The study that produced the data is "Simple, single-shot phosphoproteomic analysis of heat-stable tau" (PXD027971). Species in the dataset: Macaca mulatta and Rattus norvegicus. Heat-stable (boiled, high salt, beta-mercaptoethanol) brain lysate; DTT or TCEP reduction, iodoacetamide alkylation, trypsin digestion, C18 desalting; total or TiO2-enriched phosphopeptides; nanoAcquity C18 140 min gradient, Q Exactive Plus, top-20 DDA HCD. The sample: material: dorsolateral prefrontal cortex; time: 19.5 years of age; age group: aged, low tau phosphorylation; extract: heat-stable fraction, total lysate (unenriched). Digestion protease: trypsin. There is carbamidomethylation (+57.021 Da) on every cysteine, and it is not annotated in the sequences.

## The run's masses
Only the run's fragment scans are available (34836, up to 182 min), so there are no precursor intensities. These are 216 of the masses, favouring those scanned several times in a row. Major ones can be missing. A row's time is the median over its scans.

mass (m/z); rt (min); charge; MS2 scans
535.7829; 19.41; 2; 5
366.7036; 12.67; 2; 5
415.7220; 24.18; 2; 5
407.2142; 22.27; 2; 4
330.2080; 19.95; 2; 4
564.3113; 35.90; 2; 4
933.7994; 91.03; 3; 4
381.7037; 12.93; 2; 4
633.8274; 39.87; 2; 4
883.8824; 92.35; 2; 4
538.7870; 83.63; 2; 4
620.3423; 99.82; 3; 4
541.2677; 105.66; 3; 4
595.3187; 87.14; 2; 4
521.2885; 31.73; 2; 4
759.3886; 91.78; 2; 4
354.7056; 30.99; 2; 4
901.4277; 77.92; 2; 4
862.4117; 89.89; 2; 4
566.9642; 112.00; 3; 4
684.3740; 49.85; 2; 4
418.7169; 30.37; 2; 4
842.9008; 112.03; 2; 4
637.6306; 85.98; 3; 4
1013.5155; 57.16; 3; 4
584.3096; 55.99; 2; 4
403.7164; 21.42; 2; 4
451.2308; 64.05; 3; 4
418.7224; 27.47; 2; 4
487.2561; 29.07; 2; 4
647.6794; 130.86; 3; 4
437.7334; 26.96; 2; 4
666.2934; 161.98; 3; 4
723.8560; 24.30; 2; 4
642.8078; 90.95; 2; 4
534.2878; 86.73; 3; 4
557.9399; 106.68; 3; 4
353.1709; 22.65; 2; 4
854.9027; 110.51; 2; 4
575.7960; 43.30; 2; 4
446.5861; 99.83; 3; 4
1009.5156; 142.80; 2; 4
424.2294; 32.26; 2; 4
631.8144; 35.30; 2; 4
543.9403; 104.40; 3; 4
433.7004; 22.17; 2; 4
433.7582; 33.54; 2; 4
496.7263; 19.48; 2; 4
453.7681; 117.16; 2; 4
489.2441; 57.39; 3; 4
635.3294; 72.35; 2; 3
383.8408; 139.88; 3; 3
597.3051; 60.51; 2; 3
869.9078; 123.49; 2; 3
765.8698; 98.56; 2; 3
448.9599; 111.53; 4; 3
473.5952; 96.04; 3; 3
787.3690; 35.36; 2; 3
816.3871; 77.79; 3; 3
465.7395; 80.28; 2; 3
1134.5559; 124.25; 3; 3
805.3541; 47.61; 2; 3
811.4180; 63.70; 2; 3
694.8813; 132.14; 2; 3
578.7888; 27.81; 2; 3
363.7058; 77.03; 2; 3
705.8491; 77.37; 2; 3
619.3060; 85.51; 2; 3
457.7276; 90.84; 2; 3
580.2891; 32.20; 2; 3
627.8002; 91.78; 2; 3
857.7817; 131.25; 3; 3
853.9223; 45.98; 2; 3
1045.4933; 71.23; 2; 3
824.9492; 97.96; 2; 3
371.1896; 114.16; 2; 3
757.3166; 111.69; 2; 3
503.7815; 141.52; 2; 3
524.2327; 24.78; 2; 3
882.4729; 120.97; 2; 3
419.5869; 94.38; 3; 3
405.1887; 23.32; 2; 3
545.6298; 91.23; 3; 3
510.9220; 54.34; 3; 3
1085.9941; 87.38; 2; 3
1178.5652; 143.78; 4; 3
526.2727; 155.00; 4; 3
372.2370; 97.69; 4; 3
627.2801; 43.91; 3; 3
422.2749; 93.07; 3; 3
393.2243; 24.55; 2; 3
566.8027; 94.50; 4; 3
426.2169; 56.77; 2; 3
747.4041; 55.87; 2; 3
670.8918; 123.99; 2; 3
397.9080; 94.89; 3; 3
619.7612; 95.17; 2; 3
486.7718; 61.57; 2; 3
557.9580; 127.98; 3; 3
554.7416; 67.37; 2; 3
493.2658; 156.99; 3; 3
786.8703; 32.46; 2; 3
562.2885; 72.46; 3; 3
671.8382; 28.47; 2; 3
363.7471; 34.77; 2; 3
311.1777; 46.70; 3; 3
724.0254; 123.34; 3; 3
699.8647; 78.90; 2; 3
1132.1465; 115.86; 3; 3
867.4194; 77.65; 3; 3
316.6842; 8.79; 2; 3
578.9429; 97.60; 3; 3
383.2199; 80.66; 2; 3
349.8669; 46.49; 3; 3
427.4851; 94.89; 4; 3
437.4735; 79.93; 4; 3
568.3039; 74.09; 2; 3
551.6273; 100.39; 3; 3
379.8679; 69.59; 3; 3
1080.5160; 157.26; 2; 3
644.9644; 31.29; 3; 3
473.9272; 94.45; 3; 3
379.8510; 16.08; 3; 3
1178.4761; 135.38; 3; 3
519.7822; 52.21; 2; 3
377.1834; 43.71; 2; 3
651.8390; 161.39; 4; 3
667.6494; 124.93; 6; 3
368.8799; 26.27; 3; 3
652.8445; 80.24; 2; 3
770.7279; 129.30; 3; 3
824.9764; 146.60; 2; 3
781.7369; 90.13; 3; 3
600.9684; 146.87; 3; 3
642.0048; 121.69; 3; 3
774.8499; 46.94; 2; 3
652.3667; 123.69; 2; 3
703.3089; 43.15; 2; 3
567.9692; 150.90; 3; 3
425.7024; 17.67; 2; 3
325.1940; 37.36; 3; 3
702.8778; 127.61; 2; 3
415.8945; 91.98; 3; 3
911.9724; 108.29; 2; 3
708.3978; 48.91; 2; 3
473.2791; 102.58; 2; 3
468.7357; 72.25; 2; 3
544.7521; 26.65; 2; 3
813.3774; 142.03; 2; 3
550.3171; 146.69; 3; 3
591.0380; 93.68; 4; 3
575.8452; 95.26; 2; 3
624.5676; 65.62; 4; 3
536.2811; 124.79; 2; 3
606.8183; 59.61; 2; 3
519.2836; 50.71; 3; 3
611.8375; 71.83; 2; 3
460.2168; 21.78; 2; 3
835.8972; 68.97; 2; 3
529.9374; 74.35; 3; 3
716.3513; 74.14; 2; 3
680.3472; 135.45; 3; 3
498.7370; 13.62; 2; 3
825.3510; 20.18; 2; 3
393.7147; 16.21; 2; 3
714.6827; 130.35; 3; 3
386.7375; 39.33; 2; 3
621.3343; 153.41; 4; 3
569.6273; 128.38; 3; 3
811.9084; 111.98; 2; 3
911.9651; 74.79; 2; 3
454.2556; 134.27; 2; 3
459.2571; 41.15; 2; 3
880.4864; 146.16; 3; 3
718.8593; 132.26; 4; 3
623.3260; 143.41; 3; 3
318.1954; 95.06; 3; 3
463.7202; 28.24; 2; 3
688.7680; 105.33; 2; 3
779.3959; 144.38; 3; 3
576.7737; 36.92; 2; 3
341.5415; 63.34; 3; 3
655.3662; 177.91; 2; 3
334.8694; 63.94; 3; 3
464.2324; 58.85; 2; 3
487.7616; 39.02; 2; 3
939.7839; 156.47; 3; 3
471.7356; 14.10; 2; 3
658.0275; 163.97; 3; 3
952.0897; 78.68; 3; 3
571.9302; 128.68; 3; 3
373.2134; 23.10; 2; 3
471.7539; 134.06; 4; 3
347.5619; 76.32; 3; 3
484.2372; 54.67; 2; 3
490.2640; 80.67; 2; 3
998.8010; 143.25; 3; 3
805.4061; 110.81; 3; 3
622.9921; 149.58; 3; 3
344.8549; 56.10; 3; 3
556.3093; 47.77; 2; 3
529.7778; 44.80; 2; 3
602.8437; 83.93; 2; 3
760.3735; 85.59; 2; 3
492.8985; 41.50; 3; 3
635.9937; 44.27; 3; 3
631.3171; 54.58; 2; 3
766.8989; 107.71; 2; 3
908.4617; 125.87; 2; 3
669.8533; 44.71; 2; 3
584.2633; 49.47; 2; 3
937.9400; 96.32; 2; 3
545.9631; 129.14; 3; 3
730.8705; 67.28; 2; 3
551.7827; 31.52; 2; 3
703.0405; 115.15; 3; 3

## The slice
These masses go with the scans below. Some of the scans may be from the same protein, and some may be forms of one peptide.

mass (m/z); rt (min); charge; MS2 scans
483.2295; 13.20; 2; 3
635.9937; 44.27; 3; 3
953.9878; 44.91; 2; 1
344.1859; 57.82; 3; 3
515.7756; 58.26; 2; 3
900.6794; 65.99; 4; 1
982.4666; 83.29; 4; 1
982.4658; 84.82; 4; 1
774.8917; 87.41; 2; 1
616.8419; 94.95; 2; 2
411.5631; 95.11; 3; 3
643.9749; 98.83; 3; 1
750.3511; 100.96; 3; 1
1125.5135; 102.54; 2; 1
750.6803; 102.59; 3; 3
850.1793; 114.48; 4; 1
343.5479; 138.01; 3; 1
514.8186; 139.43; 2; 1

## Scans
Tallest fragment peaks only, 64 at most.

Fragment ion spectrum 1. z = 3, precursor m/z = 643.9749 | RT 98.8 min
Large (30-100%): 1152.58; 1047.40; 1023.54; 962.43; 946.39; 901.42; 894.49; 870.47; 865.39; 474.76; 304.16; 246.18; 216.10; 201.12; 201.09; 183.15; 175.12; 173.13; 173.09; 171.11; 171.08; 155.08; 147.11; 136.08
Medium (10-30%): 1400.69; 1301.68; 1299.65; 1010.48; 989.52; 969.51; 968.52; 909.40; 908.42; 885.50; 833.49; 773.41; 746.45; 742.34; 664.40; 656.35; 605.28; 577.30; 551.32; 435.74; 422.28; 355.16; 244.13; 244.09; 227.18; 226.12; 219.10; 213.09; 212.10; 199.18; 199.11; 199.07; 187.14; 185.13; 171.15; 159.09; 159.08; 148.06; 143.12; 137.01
Peaks accounted for:
147.11 → y1
173.09 → a2
201.09 → b2
422.28 → y3
551.32 → y4
664.40 → y5
894.49 → y7
1023.54 → y8
1152.58 → y9
1299.65 → y10
1400.69 → y11
Possible sequences:
1. AESQNTFEETELEFKK	0.99

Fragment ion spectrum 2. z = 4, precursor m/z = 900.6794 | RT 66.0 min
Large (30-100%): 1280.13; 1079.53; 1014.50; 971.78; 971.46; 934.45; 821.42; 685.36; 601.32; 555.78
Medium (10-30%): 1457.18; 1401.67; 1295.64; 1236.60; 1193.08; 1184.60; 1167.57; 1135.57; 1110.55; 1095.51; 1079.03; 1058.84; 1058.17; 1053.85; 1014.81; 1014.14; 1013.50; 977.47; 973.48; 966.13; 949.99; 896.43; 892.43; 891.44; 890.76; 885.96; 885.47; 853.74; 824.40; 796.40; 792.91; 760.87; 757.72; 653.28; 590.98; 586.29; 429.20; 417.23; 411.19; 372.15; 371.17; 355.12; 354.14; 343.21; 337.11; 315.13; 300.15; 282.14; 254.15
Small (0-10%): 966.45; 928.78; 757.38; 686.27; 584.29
Peaks accounted for:
282.14 → b3-H2O
300.15 → b3
315.13 → internal AEN
354.14 → internal ENQ-H2O
371.17 → internal NQQ
372.15 → internal ENQ
411.19 → b4-H2O
417.23 → y7++
429.20 → b4
601.32 → y11++
653.28 → b6-H2O
685.36 → y13++
757.38 → y21+++
757.72 → y21+++ 13C
792.91 → y15++
821.42 → y16++
853.74 → y24+++
885.47 → y17++
896.43 → y25+++
934.45 → y26+++
949.99 → y18++
1014.50 → y19++
1079.03 → y20++
1079.53 → y20++ 13C
1135.57 → y21++
1184.60 → y11-NH3
1193.08 → y22++
1236.60 → y23++
1280.13 → y24++
Possible sequences:
1. EVAENQQNQSSDLEEEKGSQPAPAAESQSSLRR	0.99

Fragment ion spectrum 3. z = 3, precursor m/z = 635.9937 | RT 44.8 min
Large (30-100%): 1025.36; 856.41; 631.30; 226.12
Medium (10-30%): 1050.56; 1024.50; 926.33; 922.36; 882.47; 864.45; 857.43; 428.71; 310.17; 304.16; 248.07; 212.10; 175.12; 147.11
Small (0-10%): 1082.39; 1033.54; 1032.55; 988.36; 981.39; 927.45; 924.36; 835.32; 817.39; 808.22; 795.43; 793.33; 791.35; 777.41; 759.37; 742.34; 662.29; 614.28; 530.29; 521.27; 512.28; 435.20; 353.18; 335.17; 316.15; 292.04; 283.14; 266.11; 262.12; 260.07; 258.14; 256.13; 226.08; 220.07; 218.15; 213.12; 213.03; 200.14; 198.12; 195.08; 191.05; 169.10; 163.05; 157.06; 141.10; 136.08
Peaks accounted for:
141.10 → internal PA-CO
169.10 → internal PA
175.12 → y1
198.12 → internal PQ-CO
200.14 → b2
226.12 → internal PQ
256.13 → internal PAS
304.16 → y2
316.15 → y5++
353.18 → internal PPAS
428.71 → y7++
512.28 → b5-H2O
521.27 → internal PPASPA
530.29 → b5
614.28 → y5-NH3
631.30 → y5
742.34 → y6-NH3
759.37 → y6
795.43 → b8
856.41 → y7
857.43 → b17-H2O++
864.45 → b9-H2O
882.47 → b9
927.45 → y8
1024.50 → y9
1032.55 → b11-H2O
1033.54 → b11-NH3
1050.56 → b11
Possible sequences:
1. AKTQTPPASPAPQPTEER	0.99

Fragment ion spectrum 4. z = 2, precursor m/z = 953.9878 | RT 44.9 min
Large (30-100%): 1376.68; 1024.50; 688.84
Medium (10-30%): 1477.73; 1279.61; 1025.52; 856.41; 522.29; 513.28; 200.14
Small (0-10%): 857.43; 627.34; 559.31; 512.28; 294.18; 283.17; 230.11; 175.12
Peaks accounted for:
175.12 → y1
200.14 → b2
230.11 → internal TQ
283.17 → b3-H2O
512.28 → b5-H2O
627.34 → b6
688.84 → y13++
856.41 → y7
857.43 → b17-H2O++
1024.50 → y9
1279.61 → y12
1376.68 → y13
1477.73 → y14
Possible sequences:
1. AKTQTPPASPAPQPTEER as its M+1 isotope	0.90

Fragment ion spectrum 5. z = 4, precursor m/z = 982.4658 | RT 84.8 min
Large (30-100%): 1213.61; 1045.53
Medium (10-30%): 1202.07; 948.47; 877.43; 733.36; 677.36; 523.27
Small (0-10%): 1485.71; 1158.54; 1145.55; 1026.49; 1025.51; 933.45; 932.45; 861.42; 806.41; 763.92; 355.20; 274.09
Peaks accounted for:
355.20 → b3
523.27 → y10++
677.36 → y6
806.41 → y7
877.43 → y8
948.47 → y9
1045.53 → y10
1158.54 → y22++
1202.07 → y23++
1213.61 → y12
1485.71 → y15
Possible sequences:
1. EKPKEVAEN(+0.98)QQNQSSDLEEEKGSQPAPAAESQSSLR	0.30
2. EKPKEVAENQQN(+0.98)QSSDLEEEKGSQPAPAAESQSSLR	0.30
3. EKPKEVAENQQNQ(+0.98)SSDLEEEKGSQPAPAAESQSSLR	0.10
4. EKPKEVAENQQ(+0.98)NQSSDLEEEKGSQPAPAAESQSSLR	0.05
5. other	0.25

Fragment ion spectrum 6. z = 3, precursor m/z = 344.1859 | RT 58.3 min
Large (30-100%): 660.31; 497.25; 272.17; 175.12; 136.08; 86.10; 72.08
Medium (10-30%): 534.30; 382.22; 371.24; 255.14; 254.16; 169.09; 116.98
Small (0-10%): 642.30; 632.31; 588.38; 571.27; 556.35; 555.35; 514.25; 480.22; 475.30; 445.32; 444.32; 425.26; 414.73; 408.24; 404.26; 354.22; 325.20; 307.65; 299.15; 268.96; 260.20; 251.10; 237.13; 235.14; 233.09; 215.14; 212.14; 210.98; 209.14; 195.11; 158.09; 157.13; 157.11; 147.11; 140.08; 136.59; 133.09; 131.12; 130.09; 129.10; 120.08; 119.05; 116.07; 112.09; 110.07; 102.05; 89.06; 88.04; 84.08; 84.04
Peaks accounted for:
72.08 → imm. V
88.04 → imm. D
112.09 → imm. R-NH3
136.08 → imm. Y
136.59 → y2++
157.11 → y1-H2O
158.09 → y1-NH3
175.12 → y1
237.13 → b2-NH3
254.16 → b2
255.14 → y2-NH3
272.17 → y2
325.20 → b3
354.22 → a4
371.24 → y3
382.22 → b4
480.22 → b5-NH3
497.25 → b5
534.30 → y4
632.31 → a6
642.30 → b6-H2O
660.31 → b6
Possible sequences:
1. RPAGDYVPR	0.99

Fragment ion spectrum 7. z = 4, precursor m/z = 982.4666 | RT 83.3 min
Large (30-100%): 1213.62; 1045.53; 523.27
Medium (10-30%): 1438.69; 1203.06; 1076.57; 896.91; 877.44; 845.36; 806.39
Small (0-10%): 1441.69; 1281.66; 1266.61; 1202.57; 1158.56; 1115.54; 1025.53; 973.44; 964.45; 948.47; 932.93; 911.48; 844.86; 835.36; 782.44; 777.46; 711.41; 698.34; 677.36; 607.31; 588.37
Peaks accounted for:
523.27 → y10++
607.31 → y12++
677.36 → y6
711.41 → b6
782.44 → b7
806.39 → y7
877.44 → y8
911.48 → b8
948.47 → y9
1025.53 → b9
1045.53 → y10
1158.56 → y22++
1213.62 → y12
1266.61 → y35+++
1281.66 → b11
1441.69 → b26++
Possible sequences:
1. EKPKEVAENQQN(+0.98)QSSDLEEEKGSQPAPAAESQSSLR	0.30
2. EKPKEVAENQQNQSSDLEEEKGSQ(+0.98)PAPAAESQSSLR	0.15
3. EKPKEVAEN(+0.98)QQNQSSDLEEEKGSQPAPAAESQSSLR	0.10
4. EKPKEVAENQQNQ(+0.98)SSDLEEEKGSQPAPAAESQSSLR	0.10
5. other	0.35

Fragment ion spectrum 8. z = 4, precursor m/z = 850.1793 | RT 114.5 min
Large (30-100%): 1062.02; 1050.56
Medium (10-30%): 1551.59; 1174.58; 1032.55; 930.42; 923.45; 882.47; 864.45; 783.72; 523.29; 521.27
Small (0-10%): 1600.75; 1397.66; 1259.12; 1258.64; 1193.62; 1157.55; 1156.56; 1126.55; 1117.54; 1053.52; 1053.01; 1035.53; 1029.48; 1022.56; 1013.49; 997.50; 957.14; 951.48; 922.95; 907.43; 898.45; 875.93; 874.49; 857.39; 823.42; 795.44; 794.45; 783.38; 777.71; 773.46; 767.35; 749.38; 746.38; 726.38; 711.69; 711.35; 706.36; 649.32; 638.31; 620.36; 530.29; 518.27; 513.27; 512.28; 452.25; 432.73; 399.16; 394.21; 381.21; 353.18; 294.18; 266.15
Compared with scan 3, the neutral mass is about 1491.73 Da heavier. The peaks in common include that scan's b5, b8, b9 and b11. Shifted by that mass, divided by the ion's charge: scan 3's y5++ to 1062.02 (y19++ here), y7++ to 1174.58 (y21++ here).
Peaks accounted for:
266.15 → internal PPA
294.18 → y2
353.18 → internal PPAS
381.21 → y3
394.21 → internal PAPQ
432.73 → b9-H2O++
452.25 → y4
512.28 → b5-H2O
513.27 → b5-NH3
521.27 → internal PPASPA
523.29 → y5
530.29 → b5
638.31 → y6
726.38 → internal PTEERL
767.35 → y7
783.38 → y21+++
783.72 → y21+++ 13C
795.44 → b8
864.45 → b9-H2O
882.47 → b9
898.45 → y16++
930.42 → y8
1013.49 → y18++
1022.56 → a11
1029.48 → y9
1032.55 → b11-H2O
1050.56 → b11
1053.01 → y19-H2O++
1053.52 → y19-H2O++ 13C
1062.02 → y19++
1117.54 → y20-NH3++
1126.55 → y10
1174.58 → y21++
1258.64 → b13-NH3
1397.66 → y13
Possible sequences:
1. AKTQTPPASPAPQPTEERLPSSPVYEDAASFK	0.99

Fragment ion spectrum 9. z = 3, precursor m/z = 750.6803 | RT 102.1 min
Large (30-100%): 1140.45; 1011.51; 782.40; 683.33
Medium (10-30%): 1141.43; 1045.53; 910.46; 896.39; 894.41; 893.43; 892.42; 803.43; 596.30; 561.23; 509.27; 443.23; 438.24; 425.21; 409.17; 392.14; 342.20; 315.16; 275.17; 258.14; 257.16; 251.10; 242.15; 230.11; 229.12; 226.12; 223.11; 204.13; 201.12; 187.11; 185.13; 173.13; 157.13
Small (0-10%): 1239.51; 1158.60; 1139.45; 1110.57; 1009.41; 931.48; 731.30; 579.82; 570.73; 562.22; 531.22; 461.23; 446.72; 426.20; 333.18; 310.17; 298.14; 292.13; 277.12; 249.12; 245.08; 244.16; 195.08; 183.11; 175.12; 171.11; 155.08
Peaks accounted for:
173.13 → internal VT-CO
183.11 → internal VT-H2O
187.11 → internal VS
201.12 → internal VT
230.11 → internal TQ
245.08 → internal ED
249.12 → internal TF
257.16 → y2-H2O
258.14 → y2-NH3
275.17 → y2
277.12 → internal FE
292.13 → internal YQ
315.16 → internal KN(+0.98)A
392.14 → internal FED
409.17 → internal SSAY
438.24 → y3
509.27 → y4
561.23 → b5
562.22 → b10-NH3++
570.73 → b10++
596.30 → y5
683.33 → y6
731.30 → b7-H2O
782.40 → y7
893.43 → y8-NH3
896.39 → b8
910.46 → y8
1011.51 → y9
1110.57 → y10
1140.45 → b10
1239.51 → b11
Possible sequences:
1. MDKN(+0.98)ASTFEDVTQVSSAYQK	0.90

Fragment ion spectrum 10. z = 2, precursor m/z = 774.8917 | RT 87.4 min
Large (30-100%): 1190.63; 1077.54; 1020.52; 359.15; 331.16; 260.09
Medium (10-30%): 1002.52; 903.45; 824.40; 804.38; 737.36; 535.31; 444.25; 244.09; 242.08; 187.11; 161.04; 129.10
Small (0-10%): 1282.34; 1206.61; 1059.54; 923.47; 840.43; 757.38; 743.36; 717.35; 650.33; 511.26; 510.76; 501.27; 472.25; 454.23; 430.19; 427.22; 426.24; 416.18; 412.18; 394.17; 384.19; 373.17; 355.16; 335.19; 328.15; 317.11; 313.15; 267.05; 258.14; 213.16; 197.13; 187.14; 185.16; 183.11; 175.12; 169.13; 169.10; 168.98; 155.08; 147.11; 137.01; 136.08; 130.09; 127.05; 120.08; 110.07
Peaks accounted for:
127.05 → b2-H2O
129.10 → y1-H2O
130.09 → y1-NH3
147.11 → y1
155.08 → internal GP
169.10 → internal VS-H2O
169.13 → internal PV-CO
185.16 → internal VL-CO
187.11 → internal VS
197.13 → internal PV
213.16 → internal VL
242.08 → b3-H2O
260.09 → b3
331.16 → a4
335.19 → y3
359.15 → b4
454.23 → b5-H2O
510.76 → y10++
535.31 → y5
650.33 → y6
737.36 → y7
824.40 → y8
923.47 → y9
1002.52 → y10-H2O
1020.52 → y10
1059.54 → y11-H2O
1077.54 → y11
1190.63 → y12
Possible sequences:
1. GSDVLGPVSSDSLSTK	0.99

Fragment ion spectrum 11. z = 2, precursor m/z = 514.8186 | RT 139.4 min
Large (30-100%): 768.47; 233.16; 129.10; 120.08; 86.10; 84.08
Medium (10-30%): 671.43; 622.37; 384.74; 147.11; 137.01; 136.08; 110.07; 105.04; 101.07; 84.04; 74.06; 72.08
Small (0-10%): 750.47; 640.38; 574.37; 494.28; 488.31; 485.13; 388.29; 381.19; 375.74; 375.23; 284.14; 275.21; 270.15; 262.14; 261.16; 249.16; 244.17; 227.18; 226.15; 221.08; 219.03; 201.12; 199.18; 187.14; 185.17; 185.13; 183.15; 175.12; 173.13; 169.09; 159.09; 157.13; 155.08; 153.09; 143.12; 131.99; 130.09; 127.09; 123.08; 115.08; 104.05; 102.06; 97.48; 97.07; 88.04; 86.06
Peaks accounted for:
84.08 → imm. K-NH3
86.10 → imm. L/I
120.08 → imm. F
129.10 → y1-H2O
130.09 → y1-NH3
147.11 → y1
159.09 → imm. W
233.16 → a2
261.16 → b2
275.21 → y2
284.14 → internal PW
381.19 → internal PPW
384.74 → y6++
388.29 → y3
494.28 → internal LPPW
574.37 → y4
622.37 → internal PPWLK
671.43 → y5
768.47 → y6
Possible sequences:
1. FLPPWLKK	0.75
2. FIPPWLKK	0.25
These differ only by I and L, which have the same mass.

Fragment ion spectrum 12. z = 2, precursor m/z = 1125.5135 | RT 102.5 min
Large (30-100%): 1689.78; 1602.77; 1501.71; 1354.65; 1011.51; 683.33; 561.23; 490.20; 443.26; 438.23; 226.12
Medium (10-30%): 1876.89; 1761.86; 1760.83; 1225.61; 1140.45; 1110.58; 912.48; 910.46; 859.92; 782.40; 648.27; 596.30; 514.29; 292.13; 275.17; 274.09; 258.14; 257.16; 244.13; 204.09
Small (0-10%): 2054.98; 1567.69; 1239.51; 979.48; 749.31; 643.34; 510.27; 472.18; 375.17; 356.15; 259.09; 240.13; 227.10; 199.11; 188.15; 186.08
The same neutral mass as scan 9, in a different charge state and at about the same time. Shared peaks include scan 9's y2, y3, y5, y6, y7, y8, y9 and y10.
Peaks accounted for:
244.13 → internal DK
257.16 → y2-H2O
258.14 → y2-NH3
275.17 → y2
292.13 → internal YQ
375.17 → b3
438.23 → y3
472.18 → b4-H2O
490.20 → b4
561.23 → b5
596.30 → y5
648.27 → b6
683.33 → y6
749.31 → b7
782.40 → y7
910.46 → y8
1011.51 → y9
1110.58 → y10
1140.45 → b10
1225.61 → y11
1239.51 → b11
1354.65 → y12
1501.71 → y13
1567.69 → b14
1602.77 → y14
1689.78 → y15
1760.83 → y16
Possible sequences:
1. MDKN(+0.98)ASTFEDVTQVSSAYQK	0.95

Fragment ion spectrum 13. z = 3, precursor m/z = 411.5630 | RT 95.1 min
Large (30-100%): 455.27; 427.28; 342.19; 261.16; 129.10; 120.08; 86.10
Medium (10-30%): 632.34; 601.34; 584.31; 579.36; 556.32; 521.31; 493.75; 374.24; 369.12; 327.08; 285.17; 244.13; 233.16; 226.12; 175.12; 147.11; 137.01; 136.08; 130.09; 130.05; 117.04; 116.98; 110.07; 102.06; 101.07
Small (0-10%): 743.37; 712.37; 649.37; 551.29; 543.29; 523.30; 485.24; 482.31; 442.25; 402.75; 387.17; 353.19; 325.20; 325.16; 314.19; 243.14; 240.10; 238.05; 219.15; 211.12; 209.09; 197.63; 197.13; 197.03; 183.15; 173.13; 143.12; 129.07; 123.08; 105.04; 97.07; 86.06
Peaks accounted for:
86.10 → imm. L/I
101.07 → imm. Q
102.06 → imm. E
120.08 → imm. F
129.10 → y1-H2O
130.09 → y1-NH3
147.11 → y1
243.14 → y2-H2O
244.13 → y2-NH3
261.16 → y2
285.17 → b2
314.19 → a3
325.16 → b3-NH3
342.19 → b3
374.24 → y3
427.28 → a4
455.27 → b4
521.31 → y4
556.32 → a5
584.31 → b5
632.34 → y5-NH3
649.37 → y5
712.37 → b6
Possible sequences:
1. RQGLEQFINK	0.99

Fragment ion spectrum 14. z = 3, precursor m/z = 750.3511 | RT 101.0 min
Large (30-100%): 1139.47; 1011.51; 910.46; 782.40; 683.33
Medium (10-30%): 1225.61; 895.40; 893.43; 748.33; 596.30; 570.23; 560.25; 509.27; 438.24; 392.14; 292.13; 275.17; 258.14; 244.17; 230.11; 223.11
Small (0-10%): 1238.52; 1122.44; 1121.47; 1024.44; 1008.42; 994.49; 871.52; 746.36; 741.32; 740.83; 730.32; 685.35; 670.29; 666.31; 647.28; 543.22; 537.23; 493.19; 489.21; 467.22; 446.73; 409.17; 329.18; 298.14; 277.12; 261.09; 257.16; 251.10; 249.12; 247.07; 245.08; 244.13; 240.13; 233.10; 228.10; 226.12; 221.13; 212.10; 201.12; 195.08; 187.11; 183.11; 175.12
Against scan 12, this peptide measures about 0.98 Da lighter. Recurring here: scan 12's y2, y3, y5, y6, y7, y8, y9 and y11. Moved by the same mass: that scan's b4 to 489.21, b5 to 560.25, b6 to 647.28, b7 to 748.33, b10 to 1139.47.
Peaks accounted for:
183.11 → internal VT-H2O
187.11 → internal VS
201.12 → internal VT
212.10 → internal TQ-H2O
221.13 → internal TF-CO
230.11 → internal TQ
244.13 → internal DK
245.08 → internal ED
247.07 → b2
249.12 → internal TF
257.16 → y2-H2O
258.14 → y2-NH3
275.17 → y2
277.12 → internal FE
292.13 → internal YQ
329.18 → internal VTQ
392.14 → internal FED
409.17 → internal SSAY
438.24 → y3
446.73 → y8-H2O++
489.21 → b4
493.19 → internal TFED
509.27 → y4
560.25 → b5
570.23 → b10++
596.30 → y5
647.28 → b6
666.31 → y6-NH3
670.29 → b12++
683.33 → y6
730.32 → b7-H2O
748.33 → b7
782.40 → y7
893.43 → y8-NH3
895.40 → b8
910.46 → y8
994.49 → y9-NH3
1011.51 → y9
1024.44 → b9
1121.47 → b10-H2O
1122.44 → b10-NH3
1139.47 → b10
1225.61 → y11
Possible sequences:
1. MDKNASTFEDVTQVSSAYQK	0.99

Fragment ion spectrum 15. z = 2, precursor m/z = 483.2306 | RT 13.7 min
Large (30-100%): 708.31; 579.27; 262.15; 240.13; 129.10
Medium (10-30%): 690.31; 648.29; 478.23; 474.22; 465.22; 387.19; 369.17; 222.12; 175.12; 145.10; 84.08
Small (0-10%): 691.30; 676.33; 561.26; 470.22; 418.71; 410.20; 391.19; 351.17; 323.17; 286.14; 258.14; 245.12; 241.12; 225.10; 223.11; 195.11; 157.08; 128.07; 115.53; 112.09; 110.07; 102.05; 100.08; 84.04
Peaks accounted for:
84.04 → imm. E-H2O
84.08 → imm. K-NH3
102.05 → a1
112.09 → imm. R-NH3
175.12 → y1
240.13 → b2-H2O
241.12 → b2-NH3
245.12 → y2-NH3
258.14 → b2
262.15 → y2
369.17 → b3-H2O
387.19 → b3
391.19 → y3
418.71 → y7++
470.22 → b4-H2O
474.22 → precursor-H2O++
478.23 → y4
561.26 → y5-H2O
579.27 → y5
690.31 → y6-H2O
708.31 → y6
Possible sequences:
1. EKETSESR	0.99

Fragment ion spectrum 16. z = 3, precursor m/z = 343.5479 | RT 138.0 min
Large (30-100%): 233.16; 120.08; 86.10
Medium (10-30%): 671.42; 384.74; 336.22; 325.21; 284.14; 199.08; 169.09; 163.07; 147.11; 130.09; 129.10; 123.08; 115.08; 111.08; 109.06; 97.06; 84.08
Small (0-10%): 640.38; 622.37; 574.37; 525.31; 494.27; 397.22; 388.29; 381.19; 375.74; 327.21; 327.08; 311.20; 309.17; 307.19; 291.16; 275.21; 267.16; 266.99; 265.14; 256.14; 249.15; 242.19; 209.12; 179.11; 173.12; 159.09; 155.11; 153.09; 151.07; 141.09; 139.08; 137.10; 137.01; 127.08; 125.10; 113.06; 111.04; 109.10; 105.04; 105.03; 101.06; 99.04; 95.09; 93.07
Peaks accounted for:
84.08 → imm. K-NH3
86.10 → imm. L/I
120.08 → imm. F
129.10 → y1-H2O
130.09 → y1-NH3
147.11 → y1
159.09 → imm. W
233.16 → a2
275.21 → y2
336.22 → y5++
381.19 → internal PPW
384.74 → y6++
388.29 → y3
397.22 → internal PWL
494.27 → internal LPPW
525.31 → internal PWLK
574.37 → y4
622.37 → internal PPWLK
671.42 → y5
Possible sequences:
1. FLPPWLKK	0.75
2. FIPPWLKK	0.25
These differ only by I and L, which have the same mass.

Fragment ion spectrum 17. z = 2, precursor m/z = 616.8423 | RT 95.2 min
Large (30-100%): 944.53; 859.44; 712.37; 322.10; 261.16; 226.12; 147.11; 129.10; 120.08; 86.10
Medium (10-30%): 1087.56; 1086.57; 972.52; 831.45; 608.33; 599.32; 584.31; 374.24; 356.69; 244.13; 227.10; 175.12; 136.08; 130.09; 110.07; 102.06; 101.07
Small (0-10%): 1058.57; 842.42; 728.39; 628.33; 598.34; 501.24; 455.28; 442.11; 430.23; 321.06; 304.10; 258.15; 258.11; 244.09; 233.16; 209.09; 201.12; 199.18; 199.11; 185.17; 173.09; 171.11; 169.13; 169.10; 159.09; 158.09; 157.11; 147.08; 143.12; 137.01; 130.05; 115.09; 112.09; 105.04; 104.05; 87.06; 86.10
Same neutral mass as scan 13, in a different charge state and at about the same time. The peaks in common include scan 13's b4, b5, b6, y1, y2 and y3.
Peaks accounted for:
86.10 → imm. L/I
87.06 → imm. N
101.07 → imm. Q
102.06 → imm. E
112.09 → imm. R-NH3
120.08 → imm. F
129.10 → y1-H2O
130.09 → y1-NH3
143.12 → internal GL-CO
147.11 → y1
171.11 → internal GL
244.13 → y2-NH3
258.11 → internal EQ
261.16 → y2
356.69 → b6++
374.24 → y3
430.23 → b7++
455.28 → b4
584.31 → b5
608.33 → precursor-NH3++
712.37 → b6
831.45 → a7
842.42 → b7-NH3
859.44 → b7
944.53 → a8
972.52 → b8
1058.57 → y9-H2O
1086.57 → b9
Possible sequences:
1. RQGLEQFINK	0.99

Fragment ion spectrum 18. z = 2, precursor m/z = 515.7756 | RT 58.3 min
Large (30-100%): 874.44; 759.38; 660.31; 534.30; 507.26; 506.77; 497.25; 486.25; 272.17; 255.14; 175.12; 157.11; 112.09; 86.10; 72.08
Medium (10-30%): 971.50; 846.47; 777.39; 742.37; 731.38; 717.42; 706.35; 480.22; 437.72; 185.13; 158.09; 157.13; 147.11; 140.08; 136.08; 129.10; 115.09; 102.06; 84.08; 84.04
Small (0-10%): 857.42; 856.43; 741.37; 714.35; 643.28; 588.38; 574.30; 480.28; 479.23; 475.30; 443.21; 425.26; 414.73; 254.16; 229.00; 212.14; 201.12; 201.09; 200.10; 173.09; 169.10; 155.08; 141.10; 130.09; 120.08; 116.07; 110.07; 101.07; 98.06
The same neutral mass as scan 6, at another charge and at about the same time. Recurring here: that scan's b2, b5, b6, y1, y2 and y4.
Peaks accounted for:
72.08 → imm. V
112.09 → imm. R-NH3
136.08 → imm. Y
141.10 → internal PA-CO
157.11 → y1-H2O
158.09 → y1-NH3
169.10 → internal PA
175.12 → y1
254.16 → b2
255.14 → y2-NH3
272.17 → y2
437.72 → y8++
479.23 → b5-H2O
480.22 → b5-NH3
497.25 → b5
506.77 → precursor-H2O++
507.26 → precursor-NH3++
534.30 → y4
643.28 → b6-NH3
660.31 → b6
706.35 → y6
731.38 → a7
741.37 → b7-H2O
759.38 → b7
777.39 → y7
856.43 → b8
874.44 → y8
Possible sequences:
1. RPAGDYVPR	0.99
Apparently also in the isolation window: ALEELATKR (2+), giving b2 185.13, b4 443.21, y4 475.30, y5 588.38, y6 717.42, y7 846.47

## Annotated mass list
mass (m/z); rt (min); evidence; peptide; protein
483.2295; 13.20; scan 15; EKETSESR; EPB41L2
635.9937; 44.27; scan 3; AKTQTPPASPAPQPTEER; CTTN
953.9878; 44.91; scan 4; AKTQTPPASPAPQPTEER as its M+1 isotope; CTTN
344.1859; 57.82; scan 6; RPAGDYVPR; TCEAL6
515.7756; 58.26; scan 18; RPAGDYVPR; TCEAL6
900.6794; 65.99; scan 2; EVAENQQNQSSDLEEEKGSQPAPAAESQSSLRR; EPB41L2
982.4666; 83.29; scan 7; EKPKEVAENQQN(+0.98)QSSDLEEEKGSQPAPAAESQSSLR (only a guess); EPB41L2, if the peptide is right
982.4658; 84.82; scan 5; EKPKEVAEN(+0.98)QQNQSSDLEEEKGSQPAPAAESQSSLR (only a guess); EPB41L2, if the peptide is right
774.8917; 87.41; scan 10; GSDVLGPVSSDSLSTK; WDR44
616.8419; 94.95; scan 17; RQGLEQFINK; SNX12
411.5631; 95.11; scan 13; RQGLEQFINK; SNX12
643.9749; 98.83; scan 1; AESQNTFEETELEFKK; WDR44
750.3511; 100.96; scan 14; MDKNASTFEDVTQVSSAYQK; CTTN
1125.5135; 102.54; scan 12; MDKN(+0.98)ASTFEDVTQVSSAYQK; CTTN
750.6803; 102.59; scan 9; MDKN(+0.98)ASTFEDVTQVSSAYQK; CTTN
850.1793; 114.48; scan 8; AKTQTPPASPAPQPTEERLPSSPVYEDAASFK; CTTN
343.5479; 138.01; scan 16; FLPPWLKK (I or L uncertain); EPB41L2
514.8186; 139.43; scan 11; FLPPWLKK (I or L uncertain); EPB41L2

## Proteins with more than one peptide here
- Scans 1 and 10: 2 peptides of WD repeat-containing protein 44 (WDR44, H9ZAC9). These scans cover residues 124-139 and 185-200 of its 912 residues.
- Scans 2, 11, 15 and 16: 3 peptides of Erythrocyte membrane protein band 4.1 like 2 (EPB41L2, F7BWK5). These scans cover residues 29-61, 65-72 and 77-84 of its 1050 residues. Scans 5 and 7 may belong here too.
- Scans 3, 4, 8, 9, 12 and 14: 3 peptides of Src substrate cortactin (CTTN, A0A1D5RDP4). These scans cover residues 333-352 and 413-444 of its 566 residues.